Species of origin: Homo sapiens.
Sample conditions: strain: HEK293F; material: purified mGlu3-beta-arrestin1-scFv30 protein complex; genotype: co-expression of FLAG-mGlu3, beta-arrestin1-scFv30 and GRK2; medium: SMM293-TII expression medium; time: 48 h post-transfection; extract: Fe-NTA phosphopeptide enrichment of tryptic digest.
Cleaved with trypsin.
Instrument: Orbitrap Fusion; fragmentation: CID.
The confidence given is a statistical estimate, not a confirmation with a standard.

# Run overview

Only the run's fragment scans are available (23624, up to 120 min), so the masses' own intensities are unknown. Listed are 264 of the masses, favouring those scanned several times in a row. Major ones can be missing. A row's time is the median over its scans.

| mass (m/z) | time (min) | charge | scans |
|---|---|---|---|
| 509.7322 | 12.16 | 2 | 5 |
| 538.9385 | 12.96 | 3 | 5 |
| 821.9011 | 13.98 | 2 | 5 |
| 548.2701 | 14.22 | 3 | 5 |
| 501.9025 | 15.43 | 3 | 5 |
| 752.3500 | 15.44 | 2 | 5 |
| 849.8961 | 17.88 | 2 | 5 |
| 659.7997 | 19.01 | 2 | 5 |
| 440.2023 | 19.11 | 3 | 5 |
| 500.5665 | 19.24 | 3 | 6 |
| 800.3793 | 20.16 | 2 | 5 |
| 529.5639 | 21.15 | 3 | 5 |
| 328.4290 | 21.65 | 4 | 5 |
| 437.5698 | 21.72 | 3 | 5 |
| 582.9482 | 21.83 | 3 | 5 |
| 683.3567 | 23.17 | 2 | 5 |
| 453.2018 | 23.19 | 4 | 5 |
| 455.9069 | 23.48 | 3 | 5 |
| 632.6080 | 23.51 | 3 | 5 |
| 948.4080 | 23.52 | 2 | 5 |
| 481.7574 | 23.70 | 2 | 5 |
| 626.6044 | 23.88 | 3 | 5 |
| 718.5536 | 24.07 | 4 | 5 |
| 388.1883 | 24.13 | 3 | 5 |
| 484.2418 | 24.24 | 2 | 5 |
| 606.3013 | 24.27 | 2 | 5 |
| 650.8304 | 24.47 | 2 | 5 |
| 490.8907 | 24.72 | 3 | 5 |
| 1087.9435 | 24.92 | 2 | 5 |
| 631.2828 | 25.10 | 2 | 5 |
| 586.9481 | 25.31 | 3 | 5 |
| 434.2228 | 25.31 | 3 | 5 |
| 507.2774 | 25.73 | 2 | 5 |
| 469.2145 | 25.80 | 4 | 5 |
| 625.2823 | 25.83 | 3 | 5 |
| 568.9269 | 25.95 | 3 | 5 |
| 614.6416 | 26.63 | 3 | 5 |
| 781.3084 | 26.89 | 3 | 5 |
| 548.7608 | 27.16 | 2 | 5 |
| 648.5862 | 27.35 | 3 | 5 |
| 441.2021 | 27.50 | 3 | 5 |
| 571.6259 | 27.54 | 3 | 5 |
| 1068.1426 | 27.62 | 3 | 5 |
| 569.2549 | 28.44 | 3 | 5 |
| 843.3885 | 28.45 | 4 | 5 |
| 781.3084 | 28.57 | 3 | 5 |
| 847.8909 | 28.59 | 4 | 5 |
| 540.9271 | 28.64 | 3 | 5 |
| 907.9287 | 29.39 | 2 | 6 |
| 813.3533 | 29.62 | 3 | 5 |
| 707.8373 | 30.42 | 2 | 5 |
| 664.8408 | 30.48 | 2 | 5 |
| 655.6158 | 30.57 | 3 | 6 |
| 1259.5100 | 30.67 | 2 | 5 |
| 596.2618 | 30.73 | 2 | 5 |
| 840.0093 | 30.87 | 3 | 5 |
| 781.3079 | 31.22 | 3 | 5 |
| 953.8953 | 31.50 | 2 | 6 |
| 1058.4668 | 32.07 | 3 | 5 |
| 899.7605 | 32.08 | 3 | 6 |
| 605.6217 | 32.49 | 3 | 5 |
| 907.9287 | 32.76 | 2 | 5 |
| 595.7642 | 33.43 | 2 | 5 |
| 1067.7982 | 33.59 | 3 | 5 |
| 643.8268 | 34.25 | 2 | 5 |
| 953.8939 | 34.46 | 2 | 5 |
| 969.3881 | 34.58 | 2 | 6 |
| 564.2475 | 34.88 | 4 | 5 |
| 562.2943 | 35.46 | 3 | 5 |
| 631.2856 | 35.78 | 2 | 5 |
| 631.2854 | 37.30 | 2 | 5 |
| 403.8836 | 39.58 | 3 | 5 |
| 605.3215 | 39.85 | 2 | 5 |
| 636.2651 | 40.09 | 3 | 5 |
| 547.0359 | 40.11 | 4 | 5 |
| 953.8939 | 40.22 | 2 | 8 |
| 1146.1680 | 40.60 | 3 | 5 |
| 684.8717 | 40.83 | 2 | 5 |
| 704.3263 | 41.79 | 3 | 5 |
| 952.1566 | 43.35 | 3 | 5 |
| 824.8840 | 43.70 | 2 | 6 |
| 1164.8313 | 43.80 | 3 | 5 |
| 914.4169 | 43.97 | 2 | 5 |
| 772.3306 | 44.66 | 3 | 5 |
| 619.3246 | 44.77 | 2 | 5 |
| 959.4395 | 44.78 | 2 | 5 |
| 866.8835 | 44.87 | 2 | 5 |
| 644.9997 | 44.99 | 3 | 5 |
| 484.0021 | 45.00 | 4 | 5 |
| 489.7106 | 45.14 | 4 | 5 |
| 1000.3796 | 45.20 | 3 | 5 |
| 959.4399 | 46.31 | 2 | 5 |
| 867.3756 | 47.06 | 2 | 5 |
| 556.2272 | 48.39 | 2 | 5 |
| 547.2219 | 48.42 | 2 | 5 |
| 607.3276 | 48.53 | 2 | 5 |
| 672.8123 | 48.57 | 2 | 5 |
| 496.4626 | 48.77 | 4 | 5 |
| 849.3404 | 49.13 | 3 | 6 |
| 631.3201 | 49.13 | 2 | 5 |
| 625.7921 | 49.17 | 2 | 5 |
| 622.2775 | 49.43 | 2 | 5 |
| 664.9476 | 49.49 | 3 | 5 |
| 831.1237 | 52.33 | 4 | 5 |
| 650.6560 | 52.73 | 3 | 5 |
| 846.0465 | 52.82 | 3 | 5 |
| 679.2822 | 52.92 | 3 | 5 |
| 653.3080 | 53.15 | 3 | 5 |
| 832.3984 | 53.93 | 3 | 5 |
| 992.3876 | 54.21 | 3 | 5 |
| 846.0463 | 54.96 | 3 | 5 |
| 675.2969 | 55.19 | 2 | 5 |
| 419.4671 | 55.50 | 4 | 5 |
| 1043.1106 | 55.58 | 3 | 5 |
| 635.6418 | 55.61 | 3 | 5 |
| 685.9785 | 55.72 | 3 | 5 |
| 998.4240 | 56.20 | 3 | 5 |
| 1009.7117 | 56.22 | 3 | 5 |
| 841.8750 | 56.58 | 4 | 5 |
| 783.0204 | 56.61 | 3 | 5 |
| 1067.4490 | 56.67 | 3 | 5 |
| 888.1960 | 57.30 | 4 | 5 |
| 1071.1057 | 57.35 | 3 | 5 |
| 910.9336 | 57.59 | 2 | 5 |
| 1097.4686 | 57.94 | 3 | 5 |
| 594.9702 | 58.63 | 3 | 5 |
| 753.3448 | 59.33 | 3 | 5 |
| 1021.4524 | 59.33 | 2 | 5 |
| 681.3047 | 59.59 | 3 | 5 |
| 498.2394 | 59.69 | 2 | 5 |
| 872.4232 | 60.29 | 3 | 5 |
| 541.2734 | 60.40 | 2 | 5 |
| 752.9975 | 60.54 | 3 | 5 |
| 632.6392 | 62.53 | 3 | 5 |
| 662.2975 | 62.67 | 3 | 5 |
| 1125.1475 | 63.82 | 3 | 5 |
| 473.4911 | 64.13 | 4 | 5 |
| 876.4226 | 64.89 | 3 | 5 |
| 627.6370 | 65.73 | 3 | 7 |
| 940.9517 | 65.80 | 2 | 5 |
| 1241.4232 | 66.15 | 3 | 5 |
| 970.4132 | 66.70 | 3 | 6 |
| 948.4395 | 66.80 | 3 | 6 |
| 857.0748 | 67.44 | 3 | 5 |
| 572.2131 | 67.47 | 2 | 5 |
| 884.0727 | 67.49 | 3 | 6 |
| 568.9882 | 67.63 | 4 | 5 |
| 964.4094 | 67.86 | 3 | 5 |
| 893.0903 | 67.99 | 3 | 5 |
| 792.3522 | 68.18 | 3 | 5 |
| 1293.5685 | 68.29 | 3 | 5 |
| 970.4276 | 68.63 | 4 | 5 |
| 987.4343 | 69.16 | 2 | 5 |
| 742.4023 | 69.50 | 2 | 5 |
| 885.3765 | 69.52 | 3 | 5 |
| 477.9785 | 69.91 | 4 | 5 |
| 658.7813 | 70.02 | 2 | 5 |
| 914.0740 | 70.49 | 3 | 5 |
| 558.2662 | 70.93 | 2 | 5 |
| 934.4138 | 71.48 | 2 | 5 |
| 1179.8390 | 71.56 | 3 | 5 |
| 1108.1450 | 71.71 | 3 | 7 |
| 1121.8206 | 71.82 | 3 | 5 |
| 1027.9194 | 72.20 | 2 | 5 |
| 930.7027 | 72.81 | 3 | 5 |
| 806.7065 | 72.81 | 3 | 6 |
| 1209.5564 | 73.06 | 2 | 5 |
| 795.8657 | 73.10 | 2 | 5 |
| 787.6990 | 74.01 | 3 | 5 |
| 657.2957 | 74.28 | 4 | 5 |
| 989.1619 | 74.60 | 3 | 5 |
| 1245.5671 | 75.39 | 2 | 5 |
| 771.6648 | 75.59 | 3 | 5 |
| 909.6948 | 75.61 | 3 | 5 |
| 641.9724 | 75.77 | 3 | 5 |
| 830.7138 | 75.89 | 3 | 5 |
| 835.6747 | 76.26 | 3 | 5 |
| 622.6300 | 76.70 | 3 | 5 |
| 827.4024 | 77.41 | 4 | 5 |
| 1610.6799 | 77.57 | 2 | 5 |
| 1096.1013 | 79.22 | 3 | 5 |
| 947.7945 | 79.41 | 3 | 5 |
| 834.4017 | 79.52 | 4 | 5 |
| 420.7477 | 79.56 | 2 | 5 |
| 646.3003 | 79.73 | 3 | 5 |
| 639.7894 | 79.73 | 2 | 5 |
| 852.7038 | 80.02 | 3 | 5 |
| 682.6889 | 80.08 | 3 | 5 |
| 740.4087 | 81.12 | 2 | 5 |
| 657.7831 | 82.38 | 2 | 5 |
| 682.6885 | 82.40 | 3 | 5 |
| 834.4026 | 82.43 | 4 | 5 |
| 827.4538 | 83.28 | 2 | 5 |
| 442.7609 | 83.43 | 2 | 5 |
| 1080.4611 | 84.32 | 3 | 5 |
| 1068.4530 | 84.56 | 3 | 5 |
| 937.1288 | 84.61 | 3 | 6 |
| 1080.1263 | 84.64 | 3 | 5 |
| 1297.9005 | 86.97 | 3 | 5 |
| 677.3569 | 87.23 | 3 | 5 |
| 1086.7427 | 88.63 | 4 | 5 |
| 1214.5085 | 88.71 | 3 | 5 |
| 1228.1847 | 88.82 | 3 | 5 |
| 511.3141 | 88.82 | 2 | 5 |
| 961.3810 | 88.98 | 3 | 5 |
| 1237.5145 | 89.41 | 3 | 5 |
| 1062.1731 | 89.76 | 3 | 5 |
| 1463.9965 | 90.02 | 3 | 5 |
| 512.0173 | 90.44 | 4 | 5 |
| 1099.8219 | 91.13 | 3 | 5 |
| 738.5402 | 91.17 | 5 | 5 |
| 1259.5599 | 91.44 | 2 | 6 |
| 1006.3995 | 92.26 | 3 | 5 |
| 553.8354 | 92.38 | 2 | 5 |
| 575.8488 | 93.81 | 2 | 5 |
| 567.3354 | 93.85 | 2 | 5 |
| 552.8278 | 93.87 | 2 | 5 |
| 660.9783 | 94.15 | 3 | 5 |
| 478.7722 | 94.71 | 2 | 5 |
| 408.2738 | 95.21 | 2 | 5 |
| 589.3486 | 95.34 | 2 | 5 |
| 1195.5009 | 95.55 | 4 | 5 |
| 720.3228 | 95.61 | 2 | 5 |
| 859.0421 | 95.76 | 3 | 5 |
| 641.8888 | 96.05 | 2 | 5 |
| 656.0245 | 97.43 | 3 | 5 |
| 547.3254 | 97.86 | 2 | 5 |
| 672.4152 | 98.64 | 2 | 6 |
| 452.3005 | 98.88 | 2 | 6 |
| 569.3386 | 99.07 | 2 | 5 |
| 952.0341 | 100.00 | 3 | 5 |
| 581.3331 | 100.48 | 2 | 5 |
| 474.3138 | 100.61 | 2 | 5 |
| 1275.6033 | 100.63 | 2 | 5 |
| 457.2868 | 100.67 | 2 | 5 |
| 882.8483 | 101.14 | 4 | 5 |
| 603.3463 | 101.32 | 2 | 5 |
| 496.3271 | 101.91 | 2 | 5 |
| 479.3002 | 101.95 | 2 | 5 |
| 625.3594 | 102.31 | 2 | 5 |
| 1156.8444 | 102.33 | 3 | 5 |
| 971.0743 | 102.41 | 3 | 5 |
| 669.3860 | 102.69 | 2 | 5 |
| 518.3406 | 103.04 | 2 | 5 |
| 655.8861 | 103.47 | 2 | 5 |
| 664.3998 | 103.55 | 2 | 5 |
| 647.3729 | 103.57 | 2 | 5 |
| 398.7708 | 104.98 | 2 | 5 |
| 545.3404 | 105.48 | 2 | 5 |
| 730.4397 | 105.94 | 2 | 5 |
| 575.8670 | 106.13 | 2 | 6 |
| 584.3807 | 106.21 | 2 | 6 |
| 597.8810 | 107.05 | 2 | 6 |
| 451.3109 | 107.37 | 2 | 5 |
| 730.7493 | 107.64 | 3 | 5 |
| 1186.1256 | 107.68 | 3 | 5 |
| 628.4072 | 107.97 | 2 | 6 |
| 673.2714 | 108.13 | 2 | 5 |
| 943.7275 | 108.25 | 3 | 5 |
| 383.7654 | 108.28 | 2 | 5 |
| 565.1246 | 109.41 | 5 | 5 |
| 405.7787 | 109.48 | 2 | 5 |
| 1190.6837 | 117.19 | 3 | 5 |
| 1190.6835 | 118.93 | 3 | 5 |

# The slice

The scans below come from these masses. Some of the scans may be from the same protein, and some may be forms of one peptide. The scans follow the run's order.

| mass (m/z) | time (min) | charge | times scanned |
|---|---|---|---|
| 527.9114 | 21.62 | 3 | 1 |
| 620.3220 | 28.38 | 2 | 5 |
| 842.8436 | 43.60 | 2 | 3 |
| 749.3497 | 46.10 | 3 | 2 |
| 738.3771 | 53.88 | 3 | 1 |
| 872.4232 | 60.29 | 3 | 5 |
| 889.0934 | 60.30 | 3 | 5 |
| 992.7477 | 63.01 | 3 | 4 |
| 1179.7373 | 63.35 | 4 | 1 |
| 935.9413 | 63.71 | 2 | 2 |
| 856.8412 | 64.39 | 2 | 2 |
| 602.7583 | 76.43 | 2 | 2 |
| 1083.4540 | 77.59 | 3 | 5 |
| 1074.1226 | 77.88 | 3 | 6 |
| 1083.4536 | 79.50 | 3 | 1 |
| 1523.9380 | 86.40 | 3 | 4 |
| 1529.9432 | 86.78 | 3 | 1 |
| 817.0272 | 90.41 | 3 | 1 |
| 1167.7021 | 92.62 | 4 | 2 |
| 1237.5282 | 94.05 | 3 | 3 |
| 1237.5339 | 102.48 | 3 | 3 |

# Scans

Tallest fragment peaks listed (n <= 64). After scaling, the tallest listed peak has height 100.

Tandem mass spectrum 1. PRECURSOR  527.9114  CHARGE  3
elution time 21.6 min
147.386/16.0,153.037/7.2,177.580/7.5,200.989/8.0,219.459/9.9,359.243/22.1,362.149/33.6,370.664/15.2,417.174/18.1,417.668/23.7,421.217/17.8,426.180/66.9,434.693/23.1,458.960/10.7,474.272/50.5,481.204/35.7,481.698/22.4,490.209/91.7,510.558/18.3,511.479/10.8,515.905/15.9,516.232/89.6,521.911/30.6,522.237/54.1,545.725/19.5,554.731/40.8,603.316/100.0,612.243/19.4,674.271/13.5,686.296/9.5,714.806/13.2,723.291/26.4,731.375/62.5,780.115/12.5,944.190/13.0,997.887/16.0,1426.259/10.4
Fragment ions: 359.24 = y3, 362.15 = b5 2+, 417.17 = b6-H2O 2+, 417.67 = b6-NH3 2+, 421.22 = y7-H2O 2+, 426.18 = b6 2+, 474.27 = y4, 481.20 = b7-H2O 2+, 481.70 = b7-NH3 2+, 490.21 = b7 2+, 521.91 = precursor-H2O 3+, 522.24 = precursor-NH3 3+, 545.73 = b8-H2O 2+, 554.73 = b8 2+, 603.32 = y5, 612.24 = b9 2+, 723.29 = b5, 731.38 = y6
Interpretation: [Formyl]-HHYEQQQEDLAR
Posterior probability: 25%
Not ruled out: none
From: Chromodomain-helicase-DNA-binding protein 4 (CHD4, Q14839) (or a close relative), if the peptide is right

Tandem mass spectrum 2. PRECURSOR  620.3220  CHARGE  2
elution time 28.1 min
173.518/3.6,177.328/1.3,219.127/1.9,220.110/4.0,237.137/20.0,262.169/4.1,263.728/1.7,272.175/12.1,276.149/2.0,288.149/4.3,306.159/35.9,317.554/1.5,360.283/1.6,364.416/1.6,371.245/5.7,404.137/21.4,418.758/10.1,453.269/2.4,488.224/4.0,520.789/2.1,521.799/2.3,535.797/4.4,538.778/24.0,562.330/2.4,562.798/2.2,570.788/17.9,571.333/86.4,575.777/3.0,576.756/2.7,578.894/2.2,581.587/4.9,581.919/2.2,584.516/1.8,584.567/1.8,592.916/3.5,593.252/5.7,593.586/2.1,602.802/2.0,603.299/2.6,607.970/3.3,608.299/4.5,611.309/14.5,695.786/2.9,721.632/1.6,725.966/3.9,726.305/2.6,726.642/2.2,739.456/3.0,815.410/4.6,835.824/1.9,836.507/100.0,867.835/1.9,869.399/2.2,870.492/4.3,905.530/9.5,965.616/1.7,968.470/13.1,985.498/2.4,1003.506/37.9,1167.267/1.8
Fragment ions: 219.13 = b2-H2O, 237.14 = b2, 272.18 = y2, 306.16 = b3-H3PO4, 371.25 = y3, 404.14 = b3, 418.76 = y8 2+, 453.27 = y9-H3PO4 2+, 521.80 = y10-H3PO4 2+, 570.79 = y10 2+, 571.33 = precursor-H3PO4 2+, 739.46 = y7, 836.51 = y8, 869.40 = b8, 870.49 = b9-H3PO4, 905.53 = y9-H3PO4, 968.47 = b9, 985.50 = y9-H2O, 1003.51 = y9
Interpretation: VHS[Phospho]PPASLVPR
Posterior probability: 99%
Not ruled out: none
From: Mini-chromosome maintenance complex-binding protein (MCMBP, Q9BTE3)

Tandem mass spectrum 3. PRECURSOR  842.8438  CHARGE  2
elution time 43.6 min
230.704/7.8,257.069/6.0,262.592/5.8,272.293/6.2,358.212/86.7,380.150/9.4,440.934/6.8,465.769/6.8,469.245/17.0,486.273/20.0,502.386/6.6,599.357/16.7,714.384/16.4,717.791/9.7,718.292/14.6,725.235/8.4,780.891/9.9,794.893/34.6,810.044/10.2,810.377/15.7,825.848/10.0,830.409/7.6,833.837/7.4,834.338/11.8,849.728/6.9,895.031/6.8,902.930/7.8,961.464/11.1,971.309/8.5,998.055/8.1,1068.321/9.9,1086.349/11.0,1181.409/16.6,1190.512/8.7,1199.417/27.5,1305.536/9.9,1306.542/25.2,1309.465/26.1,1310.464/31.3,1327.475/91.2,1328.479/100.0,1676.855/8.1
Fragment ions: 358.21 = y3, 380.15 = b3, 469.25 = y4-NH3, 486.27 = y4, 599.36 = y5, 714.38 = y6, 717.79 = y12 2+, 718.29 = y12 2+ iso1, 725.24 = b6, 833.84 = precursor-H2O 2+, 834.34 = precursor-NH3 2+, 971.31 = b8, 1068.32 = b9-H2O, 1181.41 = b10-H2O, 1190.51 = y10, 1199.42 = b10, 1305.54 = y11, 1309.47 = b11-H2O, 1310.46 = b11-NH3, 1327.48 = b11, 1328.48 = b11 iso1
Interpretation: SYEDDDDMDLQPNK
Posterior probability: 99%
Not ruled out: none
From: Mini-chromosome maintenance complex-binding protein (MCMBP, Q9BTE3)

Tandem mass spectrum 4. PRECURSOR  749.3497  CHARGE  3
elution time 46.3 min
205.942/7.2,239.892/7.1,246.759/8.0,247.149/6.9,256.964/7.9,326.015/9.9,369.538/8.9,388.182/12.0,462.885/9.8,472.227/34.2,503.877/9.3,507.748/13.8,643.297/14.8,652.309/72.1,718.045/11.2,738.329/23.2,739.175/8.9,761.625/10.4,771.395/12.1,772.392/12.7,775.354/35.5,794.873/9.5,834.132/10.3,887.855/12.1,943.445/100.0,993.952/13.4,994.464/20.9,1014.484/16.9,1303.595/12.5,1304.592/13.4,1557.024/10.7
Fragment ions: 388.18 = y7 2+, 472.23 = y9 2+, 507.75 = y10 2+, 738.33 = y14 2+, 771.40 = b8, 775.35 = y7, 794.87 = y15 2+, 943.45 = y9, 993.95 = y19 2+, 1014.48 = y10, 1303.60 = b13, 1304.59 = b13 iso1
Interpretation: STAPETAIECTQAPAPASEDEK
Posterior probability: 90%
Not ruled out: none
From: Chromodomain-helicase-DNA-binding protein 4 (CHD4, Q14839)

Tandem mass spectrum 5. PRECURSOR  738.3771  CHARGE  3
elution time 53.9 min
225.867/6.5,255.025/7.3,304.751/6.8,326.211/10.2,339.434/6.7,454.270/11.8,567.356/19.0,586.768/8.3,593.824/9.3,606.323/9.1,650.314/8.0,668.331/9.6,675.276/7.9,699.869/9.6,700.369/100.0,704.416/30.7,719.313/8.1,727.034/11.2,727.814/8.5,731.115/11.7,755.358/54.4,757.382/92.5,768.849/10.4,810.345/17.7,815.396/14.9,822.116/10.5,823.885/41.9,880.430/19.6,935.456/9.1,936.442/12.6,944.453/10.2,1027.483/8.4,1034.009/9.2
Fragment ions: 326.21 = b3, 454.27 = b4, 567.36 = b5, 593.82 = b10 2+, 699.87 = b12 2+, 700.37 = y6, 704.42 = b6, 755.36 = y13 2+, 757.38 = b13 2+, 815.40 = y7, 823.89 = y14 2+, 880.43 = y15 2+, 935.46 = y16-H2O 2+, 944.45 = y16 2+, 1027.48 = y9, 1034.01 = b18 2+
Interpretation: [Formyl]-LALQLHPDRNPDDPQAQEK
Posterior probability: 35%
Not ruled out: none
From: DnaJ homolog subfamily B member 11 (DNAJB11, Q9UBS4), if the peptide is right

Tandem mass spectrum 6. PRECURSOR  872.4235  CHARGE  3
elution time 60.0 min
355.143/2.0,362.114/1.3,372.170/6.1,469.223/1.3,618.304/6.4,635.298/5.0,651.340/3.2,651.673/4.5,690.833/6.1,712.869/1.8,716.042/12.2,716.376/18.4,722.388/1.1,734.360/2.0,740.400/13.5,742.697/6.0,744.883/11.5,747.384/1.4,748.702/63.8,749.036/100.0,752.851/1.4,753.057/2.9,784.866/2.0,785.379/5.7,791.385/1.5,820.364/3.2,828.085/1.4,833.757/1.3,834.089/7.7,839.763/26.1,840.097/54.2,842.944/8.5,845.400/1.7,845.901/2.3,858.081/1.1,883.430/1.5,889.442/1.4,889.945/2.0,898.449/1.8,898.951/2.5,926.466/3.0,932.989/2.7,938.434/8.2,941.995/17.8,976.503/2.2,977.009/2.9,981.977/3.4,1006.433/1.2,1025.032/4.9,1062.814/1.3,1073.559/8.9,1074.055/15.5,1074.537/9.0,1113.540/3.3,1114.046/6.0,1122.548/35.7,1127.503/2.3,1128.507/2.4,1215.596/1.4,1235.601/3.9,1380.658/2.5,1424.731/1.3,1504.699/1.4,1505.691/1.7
Fragment ions: 355.14 = b3-NH3, 372.17 = b3, 469.22 = b4, 618.30 = y12 2+, 635.30 = b6-H2O, 690.83 = b12 2+, 722.39 = y7-H2O, 740.40 = y7, 744.88 = y14 2+, 748.70 = y21 3+, 749.04 = y21 3+ iso1, 791.39 = y22 3+, 839.76 = precursor-H3PO4 3+, 840.10 = precursor-H3PO4 3+ iso1, 842.94 = y16 2+, 845.40 = b15 2+, 845.90 = b15 2+ iso1, 889.44 = b17-H3PO4 2+, 889.95 = b17-H3PO4 2+ iso1, 926.47 = y9, 932.99 = y18-H3PO4 2+, 938.43 = b17 2+, 976.50 = y19-H3PO4 2+, 977.01 = y19-H3PO4 2+ iso1, 981.98 = y18 2+, 1025.03 = y20-H3PO4 2+, 1073.56 = y21-H3PO4 2+, 1074.06 = y21-H3PO4 2+ iso1, 1113.54 = y21-H2O 2+, 1114.05 = y21-NH3 2+, 1122.55 = y21 2+, 1127.50 = b10, 1128.51 = b10 iso1, 1235.60 = y12, 1380.66 = b12
Interpretation: WGQPPSPT[Phospho]PVPRPPDADPNTPSPK
Posterior probability: 45%
Not ruled out: WGQPPS[Phospho]PTPVPRPPDADPNTPSPK [40%]
The peaks do not settle the modification site.
From: Chromodomain-helicase-DNA-binding protein 4 (CHD4, Q14839)

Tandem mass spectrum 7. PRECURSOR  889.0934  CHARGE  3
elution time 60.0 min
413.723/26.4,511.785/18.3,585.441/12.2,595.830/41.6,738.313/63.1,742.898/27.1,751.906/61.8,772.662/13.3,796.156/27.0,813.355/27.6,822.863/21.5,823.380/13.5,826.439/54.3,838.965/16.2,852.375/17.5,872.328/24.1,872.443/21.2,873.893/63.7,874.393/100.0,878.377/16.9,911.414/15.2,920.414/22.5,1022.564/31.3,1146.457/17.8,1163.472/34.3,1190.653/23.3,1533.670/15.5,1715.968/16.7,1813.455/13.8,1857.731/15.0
Fragment ions: 413.72 = y8 2+, 511.79 = y10 2+, 595.83 = y12 2+, 742.90 = y15-H2O 2+, 751.91 = y15 2+, 826.44 = y8, 1022.56 = y10, 1146.46 = b11-NH3, 1163.47 = b11, 1190.65 = y12
Interpretation: T[Phospho]PTPSTPGDTQPNTPAPVPPAEDGIK
Posterior probability: 25%
Not ruled out: TPTPST[Phospho]PGDTQPNTPAPVPPAEDGIK [15%]; TPT[Phospho]PSTPGDTQPNTPAPVPPAEDGIK [10%]; TPTPS[Phospho]TPGDTQPNTPAPVPPAEDGIK [5%]
The peaks do not settle the modification site.
From: Chromodomain-helicase-DNA-binding protein 4 (CHD4, Q14839), if the peptide is right

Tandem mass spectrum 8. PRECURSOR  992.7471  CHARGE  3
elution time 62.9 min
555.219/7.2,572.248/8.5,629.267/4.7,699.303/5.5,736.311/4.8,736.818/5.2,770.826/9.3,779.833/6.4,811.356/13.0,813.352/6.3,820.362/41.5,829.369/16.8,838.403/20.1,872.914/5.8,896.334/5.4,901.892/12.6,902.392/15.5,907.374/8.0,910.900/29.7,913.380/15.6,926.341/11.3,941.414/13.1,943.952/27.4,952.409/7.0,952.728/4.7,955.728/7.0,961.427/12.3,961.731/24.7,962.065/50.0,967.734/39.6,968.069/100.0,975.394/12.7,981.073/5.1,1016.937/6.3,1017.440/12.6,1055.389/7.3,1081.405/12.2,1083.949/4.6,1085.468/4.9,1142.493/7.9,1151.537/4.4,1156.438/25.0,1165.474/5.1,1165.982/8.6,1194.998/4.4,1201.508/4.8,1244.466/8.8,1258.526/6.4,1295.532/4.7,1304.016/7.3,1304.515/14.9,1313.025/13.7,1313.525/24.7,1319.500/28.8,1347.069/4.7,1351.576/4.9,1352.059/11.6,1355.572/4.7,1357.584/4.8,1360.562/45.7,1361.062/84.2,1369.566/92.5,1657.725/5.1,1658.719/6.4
Fragment ions: 555.22 = b7-NH3, 572.25 = b7, 629.27 = b8, 813.35 = b10, 926.34 = y8, 941.41 = b11, 1055.39 = y9, 1085.47 = b13, 1142.49 = b14, 1156.44 = y10, 1319.50 = y11, 1357.58 = b17, 1657.73 = b21, 1658.72 = b21 iso1
Interpretation: SGNQGGAGPSQGSGGGTGGSVYTEDNDDDLYG
Posterior probability: 90%
Not ruled out: none
From: Transitional endoplasmic reticulum ATPase (VCP, P55072)

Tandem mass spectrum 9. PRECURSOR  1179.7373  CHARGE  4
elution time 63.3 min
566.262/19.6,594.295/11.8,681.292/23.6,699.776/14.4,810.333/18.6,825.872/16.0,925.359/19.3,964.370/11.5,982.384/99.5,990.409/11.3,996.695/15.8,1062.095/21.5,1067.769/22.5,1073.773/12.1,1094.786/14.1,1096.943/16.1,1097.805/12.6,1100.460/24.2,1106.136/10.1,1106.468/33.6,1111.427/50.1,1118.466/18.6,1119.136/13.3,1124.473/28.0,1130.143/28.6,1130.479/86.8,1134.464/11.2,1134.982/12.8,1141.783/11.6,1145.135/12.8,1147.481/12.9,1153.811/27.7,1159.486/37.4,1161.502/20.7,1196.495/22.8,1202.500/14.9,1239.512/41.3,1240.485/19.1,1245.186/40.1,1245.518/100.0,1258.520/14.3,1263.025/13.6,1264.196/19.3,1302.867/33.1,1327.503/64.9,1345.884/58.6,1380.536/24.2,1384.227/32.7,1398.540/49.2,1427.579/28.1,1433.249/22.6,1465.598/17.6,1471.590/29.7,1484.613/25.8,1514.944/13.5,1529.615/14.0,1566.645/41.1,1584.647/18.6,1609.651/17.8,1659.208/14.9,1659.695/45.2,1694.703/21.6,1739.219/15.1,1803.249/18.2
Fragment ions: 566.26 = y4, 681.29 = y5, 699.78 = y12 2+, 810.33 = y6, 925.36 = y7, 964.37 = y8-H2O, 982.38 = y8, 1106.47 = b28 3+, 1111.43 = y9, 1130.14 = b29 3+, 1130.48 = b29 3+ iso1, 1161.50 = b19 2+, 1196.50 = b20-NH3 2+, 1240.49 = y10, 1245.19 = b32 3+, 1245.52 = b32 3+ iso1, 1264.20 = b33 3+, 1327.50 = y11, 1380.54 = y12-H2O, 1398.54 = y12, 1484.61 = b25 2+, 1529.62 = y39 3+, 1566.65 = y14-H2O, 1584.65 = y14, 1609.65 = b27 2+, 1659.21 = b28 2+, 1659.70 = b28 2+ iso1, 1694.70 = b29 2+
Interpretation: KQVNYNDGSQEDRDWQDDQSDNQSDYSVASEEGDEDFDER as its M+1 isotope
Posterior probability: 85%
Not ruled out: none
From: Chromodomain-helicase-DNA-binding protein 4 (CHD4, Q14839)

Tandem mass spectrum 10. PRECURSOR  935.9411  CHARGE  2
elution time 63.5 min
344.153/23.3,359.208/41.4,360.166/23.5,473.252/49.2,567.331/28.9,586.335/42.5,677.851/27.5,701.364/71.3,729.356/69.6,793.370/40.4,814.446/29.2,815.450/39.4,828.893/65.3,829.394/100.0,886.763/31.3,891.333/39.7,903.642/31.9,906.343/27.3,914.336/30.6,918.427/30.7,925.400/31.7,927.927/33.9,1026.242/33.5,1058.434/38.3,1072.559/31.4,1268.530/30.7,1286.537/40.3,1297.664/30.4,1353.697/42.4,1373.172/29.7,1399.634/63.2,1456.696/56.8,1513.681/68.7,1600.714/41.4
Fragment ions: 359.21 = y3, 473.25 = y4, 586.34 = y5, 701.36 = y6, 793.37 = y14 2+, 814.45 = y7, 828.89 = y15 2+, 829.39 = y15 2+ iso1, 1268.53 = b12-NH3, 1353.70 = y12, 1456.70 = y13
Interpretation: DVAECGPQQELDLNSPR
Posterior probability: 99%
Not ruled out: none
From: Mini-chromosome maintenance complex-binding protein (MCMBP, Q9BTE3)

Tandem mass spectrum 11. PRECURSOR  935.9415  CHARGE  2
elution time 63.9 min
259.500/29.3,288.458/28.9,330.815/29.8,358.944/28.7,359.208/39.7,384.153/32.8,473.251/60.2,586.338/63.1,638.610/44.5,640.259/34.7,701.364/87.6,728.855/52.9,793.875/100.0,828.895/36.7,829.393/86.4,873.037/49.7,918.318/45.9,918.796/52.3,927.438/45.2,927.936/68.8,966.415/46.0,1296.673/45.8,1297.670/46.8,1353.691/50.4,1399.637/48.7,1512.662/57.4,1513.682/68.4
Same precursor as scan 10 and at about the same time. Recurring here: that scan's y3, y4, y5, y6, y12 and y15 2+.
Fragment ions: 359.21 = y3, 473.25 = y4, 586.34 = y5, 701.36 = y6, 728.86 = y13 2+, 828.90 = y15 2+, 927.44 = precursor-NH3 2+, 927.94 = precursor-NH3 2+ iso1, 1296.67 = y11, 1297.67 = y11 iso1, 1353.69 = y12
Interpretation: DVAECGPQQELDLNSPR
Posterior probability: 99%
Not ruled out: none
From: Mini-chromosome maintenance complex-binding protein (MCMBP, Q9BTE3)

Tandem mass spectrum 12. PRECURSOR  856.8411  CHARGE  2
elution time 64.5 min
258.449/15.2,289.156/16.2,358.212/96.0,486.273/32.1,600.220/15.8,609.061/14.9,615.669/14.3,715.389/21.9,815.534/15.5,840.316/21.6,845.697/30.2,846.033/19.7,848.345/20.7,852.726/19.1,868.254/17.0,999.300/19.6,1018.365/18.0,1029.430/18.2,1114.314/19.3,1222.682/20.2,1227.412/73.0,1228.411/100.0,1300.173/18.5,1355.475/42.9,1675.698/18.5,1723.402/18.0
Fragment ions: 358.21 = y3, 486.27 = y4, 868.25 = b7, 999.30 = b8, 1114.31 = b9, 1227.41 = b10, 1228.41 = b10 iso1, 1355.48 = b11
Interpretation: [Formyl]-SYEDDDDMDLQPNK
Posterior probability: 35%
Not ruled out: none
From: Mini-chromosome maintenance complex-binding protein (MCMBP, Q9BTE3), if the peptide is right

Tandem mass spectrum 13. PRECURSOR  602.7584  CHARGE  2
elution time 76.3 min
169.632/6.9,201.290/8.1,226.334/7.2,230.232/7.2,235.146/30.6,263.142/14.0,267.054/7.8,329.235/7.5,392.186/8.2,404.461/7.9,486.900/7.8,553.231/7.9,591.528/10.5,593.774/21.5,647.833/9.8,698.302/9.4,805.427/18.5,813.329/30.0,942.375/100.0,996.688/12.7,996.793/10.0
Fragment ions: 235.15 = a2, 263.14 = b2, 392.19 = b3, 553.23 = y8 2+, 698.30 = y5, 813.33 = y6, 942.38 = y7
Interpretation: VYEDWDCFK
Posterior probability: 75%
Not ruled out: none
From: Mini-chromosome maintenance complex-binding protein (MCMBP, Q9BTE3), if the peptide is right

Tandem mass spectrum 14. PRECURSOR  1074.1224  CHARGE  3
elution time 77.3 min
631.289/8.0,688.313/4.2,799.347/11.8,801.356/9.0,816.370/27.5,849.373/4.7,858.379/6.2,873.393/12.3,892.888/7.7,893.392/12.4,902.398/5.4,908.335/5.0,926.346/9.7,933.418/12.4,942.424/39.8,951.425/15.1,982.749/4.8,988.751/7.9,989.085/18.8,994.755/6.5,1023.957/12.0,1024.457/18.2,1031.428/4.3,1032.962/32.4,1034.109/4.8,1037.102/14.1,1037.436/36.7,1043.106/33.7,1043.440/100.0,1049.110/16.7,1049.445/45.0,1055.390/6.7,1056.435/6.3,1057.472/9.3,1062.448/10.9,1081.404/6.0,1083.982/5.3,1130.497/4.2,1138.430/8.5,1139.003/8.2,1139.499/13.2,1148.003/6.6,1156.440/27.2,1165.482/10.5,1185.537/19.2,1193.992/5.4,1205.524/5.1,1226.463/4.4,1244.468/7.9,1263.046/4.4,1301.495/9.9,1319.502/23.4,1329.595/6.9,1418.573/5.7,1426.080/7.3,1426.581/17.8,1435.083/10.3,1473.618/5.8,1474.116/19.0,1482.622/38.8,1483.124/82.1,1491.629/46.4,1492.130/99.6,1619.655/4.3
Against scan 8, the neutral mass is about 244.13 Da heavier. Recurring here: that scan's y8, y9, y10 and y11. Shifted by that mass: scan 8's b7 to 816.37 (b9 here), b8 to 873.39 (b10 here), b10 to 1057.47 (b12 here), b11 to 1185.54 (b13 here), b13 to 1329.60 (b15 here).
Fragment ions: 631.29 = b6, 688.31 = b7, 799.35 = b9-NH3, 816.37 = b9, 873.39 = b10, 908.34 = y8-H2O, 926.35 = y8, 1055.39 = y9, 1057.47 = b12, 1138.43 = y10-H2O, 1156.44 = y10, 1185.54 = b13, 1301.50 = y11-H2O, 1319.50 = y11, 1329.60 = b15, 1418.57 = y12, 1619.66 = y15
Interpretation: FPSGNQGGAGPSQGSGGGTGGSVYTEDNDDDLYG
Posterior probability: 90%
Not ruled out: none
From: Transitional endoplasmic reticulum ATPase (VCP, P55072)

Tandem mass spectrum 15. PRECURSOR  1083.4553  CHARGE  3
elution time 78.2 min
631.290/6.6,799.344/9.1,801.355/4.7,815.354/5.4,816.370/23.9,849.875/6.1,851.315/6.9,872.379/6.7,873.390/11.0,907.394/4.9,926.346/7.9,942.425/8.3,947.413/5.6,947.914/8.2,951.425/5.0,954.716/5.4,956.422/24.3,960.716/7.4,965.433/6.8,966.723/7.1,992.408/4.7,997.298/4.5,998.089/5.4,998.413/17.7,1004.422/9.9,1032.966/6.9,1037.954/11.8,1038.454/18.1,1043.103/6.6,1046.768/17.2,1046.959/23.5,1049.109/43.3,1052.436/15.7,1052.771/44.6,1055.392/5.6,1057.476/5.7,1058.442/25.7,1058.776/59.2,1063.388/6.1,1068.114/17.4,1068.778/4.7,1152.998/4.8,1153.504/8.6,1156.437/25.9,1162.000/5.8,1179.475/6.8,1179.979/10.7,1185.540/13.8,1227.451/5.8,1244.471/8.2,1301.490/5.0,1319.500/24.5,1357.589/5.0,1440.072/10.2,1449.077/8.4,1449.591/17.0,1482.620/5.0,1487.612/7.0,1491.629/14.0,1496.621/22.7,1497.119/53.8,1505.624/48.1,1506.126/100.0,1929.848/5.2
Fragment ions: none made
Interpretation: unassigned

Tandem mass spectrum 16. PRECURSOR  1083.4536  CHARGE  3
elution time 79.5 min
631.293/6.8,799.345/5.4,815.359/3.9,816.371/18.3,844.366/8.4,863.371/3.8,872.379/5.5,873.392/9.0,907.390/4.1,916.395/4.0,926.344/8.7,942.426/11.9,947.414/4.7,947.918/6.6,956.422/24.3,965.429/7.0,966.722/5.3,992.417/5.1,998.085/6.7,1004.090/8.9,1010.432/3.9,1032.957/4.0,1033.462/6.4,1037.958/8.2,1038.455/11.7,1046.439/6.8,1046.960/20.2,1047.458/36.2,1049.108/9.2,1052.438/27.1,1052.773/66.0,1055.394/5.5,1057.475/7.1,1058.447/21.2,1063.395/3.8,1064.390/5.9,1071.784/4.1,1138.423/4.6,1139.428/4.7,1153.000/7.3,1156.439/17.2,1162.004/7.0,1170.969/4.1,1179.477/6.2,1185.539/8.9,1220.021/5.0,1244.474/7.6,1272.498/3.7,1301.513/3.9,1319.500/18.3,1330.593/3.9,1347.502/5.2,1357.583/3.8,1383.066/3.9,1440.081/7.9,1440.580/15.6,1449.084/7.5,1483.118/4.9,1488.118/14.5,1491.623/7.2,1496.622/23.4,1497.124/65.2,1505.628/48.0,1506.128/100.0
Fragment ions: none made
Interpretation: unknown

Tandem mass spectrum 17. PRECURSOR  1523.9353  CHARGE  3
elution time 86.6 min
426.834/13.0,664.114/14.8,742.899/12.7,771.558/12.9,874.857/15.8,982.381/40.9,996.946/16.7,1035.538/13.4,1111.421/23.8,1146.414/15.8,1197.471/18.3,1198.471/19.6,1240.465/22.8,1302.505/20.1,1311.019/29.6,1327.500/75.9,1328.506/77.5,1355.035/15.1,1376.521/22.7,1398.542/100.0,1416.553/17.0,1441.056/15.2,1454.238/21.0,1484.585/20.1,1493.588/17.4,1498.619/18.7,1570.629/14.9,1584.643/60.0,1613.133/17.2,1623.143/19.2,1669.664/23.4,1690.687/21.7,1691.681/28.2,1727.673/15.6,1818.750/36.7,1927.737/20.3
Fragment ions: 982.38 = y8, 1111.42 = y9, 1197.47 = y21 2+, 1240.47 = y10, 1302.51 = b22-NH3 2+, 1311.02 = b22 2+, 1327.50 = y11, 1328.51 = y11 iso1, 1376.52 = y24 2+, 1398.54 = y12, 1484.59 = b25-H2O 2+, 1493.59 = b25 2+, 1584.64 = y14, 1613.13 = b28-H2O 2+, 1690.69 = b14, 1691.68 = b14 iso1, 1818.75 = b15
Interpretation: [Gln->pyro-Glu]-QVNYNDGSQEDRDWQDDQSDNQSDYSVASEEGDEDFDER
Posterior probability: 90%
Not ruled out: none
From: Chromodomain-helicase-DNA-binding protein 4 (CHD4, Q14839)

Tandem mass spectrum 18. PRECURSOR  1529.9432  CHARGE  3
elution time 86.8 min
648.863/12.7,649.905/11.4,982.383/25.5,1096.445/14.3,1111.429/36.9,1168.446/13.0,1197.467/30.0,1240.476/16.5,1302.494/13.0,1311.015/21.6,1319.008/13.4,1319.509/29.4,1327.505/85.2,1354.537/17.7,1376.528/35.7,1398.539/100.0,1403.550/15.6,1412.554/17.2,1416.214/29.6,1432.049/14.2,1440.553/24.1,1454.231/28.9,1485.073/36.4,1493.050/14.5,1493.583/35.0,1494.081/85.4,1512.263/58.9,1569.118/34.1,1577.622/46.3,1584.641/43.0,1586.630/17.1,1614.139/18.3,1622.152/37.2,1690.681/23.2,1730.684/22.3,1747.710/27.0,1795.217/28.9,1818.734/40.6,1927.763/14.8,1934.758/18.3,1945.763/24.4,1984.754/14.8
Fragment ions: 982.38 = y8, 1096.45 = y19 2+, 1111.43 = y9, 1197.47 = y21 2+, 1240.48 = y10, 1311.02 = b22-NH3 2+, 1319.01 = y23 2+, 1319.51 = y23 2+ iso1, 1327.51 = y11, 1354.54 = b23-NH3 2+, 1376.53 = y24 2+, 1398.54 = y12, 1432.05 = y25-NH3 2+, 1440.55 = y25 2+, 1493.58 = b25-NH3 2+, 1494.08 = b25-NH3 2+ iso1, 1584.64 = y14, 1586.63 = b27-NH3 2+, 1622.15 = b28-NH3 2+, 1690.68 = b14-NH3, 1730.68 = y15-NH3, 1747.71 = y15, 1818.73 = b15-NH3, 1984.75 = y34 2+
Interpretation: QVNYNDGSQEDRDWQDDQSDNQSDYSVASEEGDEDFDER as its M+1 isotope
Posterior probability: 50%
Not ruled out: QVN[Deamidated]YNDGSQEDRDWQDDQSDNQSDYSVASEEGDEDFDER [10%]; QVNYN[Deamidated]DGSQEDRDWQDDQSDNQSDYSVASEEGDEDFDER [10%]; Q[Deamidated]VNYNDGSQEDRDWQDDQSDNQSDYSVASEEGDEDFDER [10%]
A deamidated peptide is hard to tell from a heavier isotope of the unmodified one.
From: Chromodomain-helicase-DNA-binding protein 4 (CHD4, Q14839)

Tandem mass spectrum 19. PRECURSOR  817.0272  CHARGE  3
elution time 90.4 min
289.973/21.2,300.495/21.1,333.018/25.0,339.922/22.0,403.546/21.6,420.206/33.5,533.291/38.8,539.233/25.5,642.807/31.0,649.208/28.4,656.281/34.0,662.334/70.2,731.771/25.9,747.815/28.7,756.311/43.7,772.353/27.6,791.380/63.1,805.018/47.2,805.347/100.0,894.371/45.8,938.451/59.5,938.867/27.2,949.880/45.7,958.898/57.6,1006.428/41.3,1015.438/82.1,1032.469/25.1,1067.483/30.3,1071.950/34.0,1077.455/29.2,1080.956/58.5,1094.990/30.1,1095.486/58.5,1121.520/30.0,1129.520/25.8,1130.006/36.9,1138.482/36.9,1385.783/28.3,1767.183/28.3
Fragment ions: 420.21 = y3, 533.29 = y4, 539.23 = b9-H2O 2+, 642.81 = b12-H3PO4 2+, 656.28 = b11 2+, 662.33 = y5, 756.31 = b13 2+, 791.38 = y6, 894.37 = b15 2+, 938.45 = y7, 949.88 = b16-H2O 2+, 958.90 = b16 2+, 1006.43 = b17-H2O 2+, 1015.44 = b17 2+, 1067.48 = y8, 1071.95 = b18-H2O 2+, 1077.46 = b9-H2O, 1080.96 = b18 2+, 1094.99 = y18 2+, 1095.49 = y18 2+ iso1
Interpretation: EMDTART[Phospho]PLSEAEFEEIMNR
Posterior probability: 40%
Not ruled out: EMDTARTPLS[Phospho]EAEFEEIMNR [40%]; EMDT[Phospho]ARTPLSEAEFEEIMNR [10%]
The peaks do not settle the modification site.
From: Cleavage and polyadenylation specificity factor subunit 6 (CPSF6, Q16630)

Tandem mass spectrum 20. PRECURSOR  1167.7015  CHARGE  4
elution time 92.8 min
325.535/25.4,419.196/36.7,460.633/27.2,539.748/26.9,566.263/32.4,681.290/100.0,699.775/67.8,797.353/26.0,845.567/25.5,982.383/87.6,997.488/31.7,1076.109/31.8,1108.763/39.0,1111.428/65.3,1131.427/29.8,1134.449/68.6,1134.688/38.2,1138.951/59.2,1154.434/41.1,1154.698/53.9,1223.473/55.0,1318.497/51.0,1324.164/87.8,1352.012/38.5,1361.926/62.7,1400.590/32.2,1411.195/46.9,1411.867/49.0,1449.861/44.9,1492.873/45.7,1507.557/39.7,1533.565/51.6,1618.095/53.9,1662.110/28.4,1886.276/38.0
Fragment ions: 419.20 = y3, 566.26 = y4, 681.29 = y5, 699.78 = y12 2+, 982.38 = y8, 1111.43 = y9, 1533.57 = b25-NH3 2+
Interpretation: QVNY[Phospho]NDGSQEDRDWQDDQSDNQSDYSVASEEGDEDFDER as its M+1 isotope
Posterior probability: 20%
Not ruled out: QVNYNDGSQEDRDWQDDQSDNQSDY[Phospho]SVASEEGDEDFDER as its M+1 isotope [15%]; QVNYNDGS[Phospho]QEDRDWQDDQSDNQSDYSVASEEGDEDFDER as its M+1 isotope [5%]
The peaks do not settle the modification site.
From: Chromodomain-helicase-DNA-binding protein 4 (CHD4, Q14839), if the peptide is right

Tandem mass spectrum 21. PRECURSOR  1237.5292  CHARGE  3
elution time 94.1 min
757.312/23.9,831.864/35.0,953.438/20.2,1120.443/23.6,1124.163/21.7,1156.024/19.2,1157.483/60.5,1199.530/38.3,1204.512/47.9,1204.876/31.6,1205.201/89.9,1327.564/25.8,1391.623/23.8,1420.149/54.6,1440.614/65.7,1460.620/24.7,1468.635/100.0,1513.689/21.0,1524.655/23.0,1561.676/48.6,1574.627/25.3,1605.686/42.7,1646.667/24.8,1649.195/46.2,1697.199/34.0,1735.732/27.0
Fragment ions: 757.31 = b8-H2O, 831.86 = y15 2+, 953.44 = y9, 1204.88 = precursor-H3PO4 3+, 1205.20 = precursor-H3PO4 3+ iso1, 1468.64 = y26 2+, 1524.66 = b29-H3PO4 2+, 1561.68 = y28 2+, 1574.63 = y14-NH3, 1646.67 = b30-NH3 2+, 1697.20 = b31-NH3 2+
Interpretation: Q[Deamidated]LGDSSGEGPEFVEEEEEVALRS[Phospho]DSEGSDYTPGK
Posterior probability: 50%
Not ruled out: none
From: Chromodomain-helicase-DNA-binding protein 4 (CHD4, Q14839), if the peptide is right

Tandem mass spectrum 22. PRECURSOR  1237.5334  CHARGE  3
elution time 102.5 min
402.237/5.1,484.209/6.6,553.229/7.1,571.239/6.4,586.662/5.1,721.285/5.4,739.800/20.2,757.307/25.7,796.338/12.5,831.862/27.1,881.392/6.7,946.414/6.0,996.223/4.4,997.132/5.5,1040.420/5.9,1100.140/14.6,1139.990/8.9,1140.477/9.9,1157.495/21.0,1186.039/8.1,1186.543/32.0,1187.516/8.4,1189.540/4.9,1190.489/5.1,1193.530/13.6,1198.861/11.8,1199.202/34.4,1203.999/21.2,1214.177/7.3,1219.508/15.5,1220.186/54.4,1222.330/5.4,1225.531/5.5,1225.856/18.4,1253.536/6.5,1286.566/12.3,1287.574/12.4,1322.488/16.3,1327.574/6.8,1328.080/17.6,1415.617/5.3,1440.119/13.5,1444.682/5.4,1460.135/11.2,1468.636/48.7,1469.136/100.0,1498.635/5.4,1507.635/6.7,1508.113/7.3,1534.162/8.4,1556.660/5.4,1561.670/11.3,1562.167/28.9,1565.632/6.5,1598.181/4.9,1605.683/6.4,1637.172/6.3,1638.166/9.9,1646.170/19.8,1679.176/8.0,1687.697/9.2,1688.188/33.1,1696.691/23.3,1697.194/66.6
Fragment ions: 402.24 = y4, 484.21 = b5-NH3, 571.24 = b6-NH3, 739.80 = y13 2+, 757.31 = b8-NH3, 796.34 = y14 2+, 831.86 = y15 2+, 881.39 = y16 2+, 1040.42 = b11-NH3, 1186.04 = b22-NH3 2+, 1186.54 = b22-NH3 2+ iso1, 1204.00 = y21 2+, 1253.54 = y22 2+, 1286.57 = b13-NH3, 1287.57 = b13-NH3 iso1, 1322.49 = y12, 1415.62 = b14-NH3, 1440.12 = y25 2+, 1460.14 = y26-NH3 2+, 1468.64 = y26 2+, 1469.14 = y26 2+ iso1, 1561.67 = b15, 1646.17 = b30-NH3 2+, 1696.69 = b31-NH3 2+, 1697.19 = y31-H2O 2+
Interpretation: QLGDSSGEGPEFVEEEEEVALRSDSEGSDY[Phospho]TPGK as its M+1 isotope
Posterior probability: 85%
Not ruled out: none
From: Chromodomain-helicase-DNA-binding protein 4 (CHD4, Q14839)

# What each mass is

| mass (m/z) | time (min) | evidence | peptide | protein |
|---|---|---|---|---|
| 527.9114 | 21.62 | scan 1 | [Formyl]-HHYEQQQEDLAR (only a guess) | CHD4 (or a close relative), if the peptide is right |
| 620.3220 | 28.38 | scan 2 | VHS[Phospho]PPASLVPR | MCMBP |
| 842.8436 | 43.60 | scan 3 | SYEDDDDMDLQPNK | MCMBP |
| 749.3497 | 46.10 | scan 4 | STAPETAIECTQAPAPASEDEK | CHD4 |
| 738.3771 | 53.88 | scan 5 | [Formyl]-LALQLHPDRNPDDPQAQEK (only a guess) | DNAJB11, if the peptide is right |
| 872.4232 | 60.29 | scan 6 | WGQPPSPT[Phospho]PVPRPPDADPNTPSPK (site uncertain) | CHD4 |
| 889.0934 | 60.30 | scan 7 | T[Phospho]PTPSTPGDTQPNTPAPVPPAEDGIK (only a guess) | CHD4, if the peptide is right |
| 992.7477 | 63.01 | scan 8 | SGNQGGAGPSQGSGGGTGGSVYTEDNDDDLYG | VCP |
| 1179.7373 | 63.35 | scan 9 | KQVNYNDGSQEDRDWQDDQSDNQSDYSVASEEGDEDFDER as its M+1 isotope | CHD4 |
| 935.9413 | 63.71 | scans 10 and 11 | DVAECGPQQELDLNSPR | MCMBP |
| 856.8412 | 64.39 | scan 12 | [Formyl]-SYEDDDDMDLQPNK (only a guess) | MCMBP, if the peptide is right |
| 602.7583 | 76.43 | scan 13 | VYEDWDCFK (uncertain) | MCMBP, if the peptide is right |
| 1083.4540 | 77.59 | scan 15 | unassigned | - |
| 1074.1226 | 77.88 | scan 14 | FPSGNQGGAGPSQGSGGGTGGSVYTEDNDDDLYG | VCP |
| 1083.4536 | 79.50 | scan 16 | unassigned | - |
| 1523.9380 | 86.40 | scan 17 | [Gln->pyro-Glu]-QVNYNDGSQEDRDWQDDQSDNQSDYSVASEEGDEDFDER | CHD4 |
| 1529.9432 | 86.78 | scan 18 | QVNYNDGSQEDRDWQDDQSDNQSDYSVASEEGDEDFDER as its M+1 isotope (uncertain) | CHD4 |
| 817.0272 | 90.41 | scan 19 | EMDTART[Phospho]PLSEAEFEEIMNR (site uncertain) | CPSF6 |
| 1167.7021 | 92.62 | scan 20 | QVNY[Phospho]NDGSQEDRDWQDDQSDNQSDYSVASEEGDEDFDER as its M+1 isotope (only a guess) | CHD4, if the peptide is right |
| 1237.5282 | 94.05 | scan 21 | Q[Deamidated]LGDSSGEGPEFVEEEEEVALRS[Phospho]DSEGSDYTPGK (only a guess) | CHD4, if the peptide is right |
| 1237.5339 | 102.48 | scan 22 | QLGDSSGEGPEFVEEEEEVALRSDSEGSDY[Phospho]TPGK as its M+1 isotope | CHD4 |

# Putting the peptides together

- Scans 2, 3, 10 and 11: 3 peptides of Mini-chromosome maintenance complex-binding protein (MCMBP, Q9BTE3). These scans cover residues 104-120, 167-180 and 296-306 of its 642 residues. Scans 12 and 13 may belong here too.
- Scans 4, 6, 9, 17, 18 and 22: 5 peptides of Chromodomain-helicase-DNA-binding protein 4 (CHD4, Q14839). These scans cover residues 81-114, 510-533, 1341-1380 and 1585-1606 of its 1912 residues. Scans 1, 7, 20 and 21 may belong here too.
- Scans 8 and 14: 2 peptides of Transitional endoplasmic reticulum ATPase (VCP, P55072). These scans cover residues 773-806 of its 806 residues.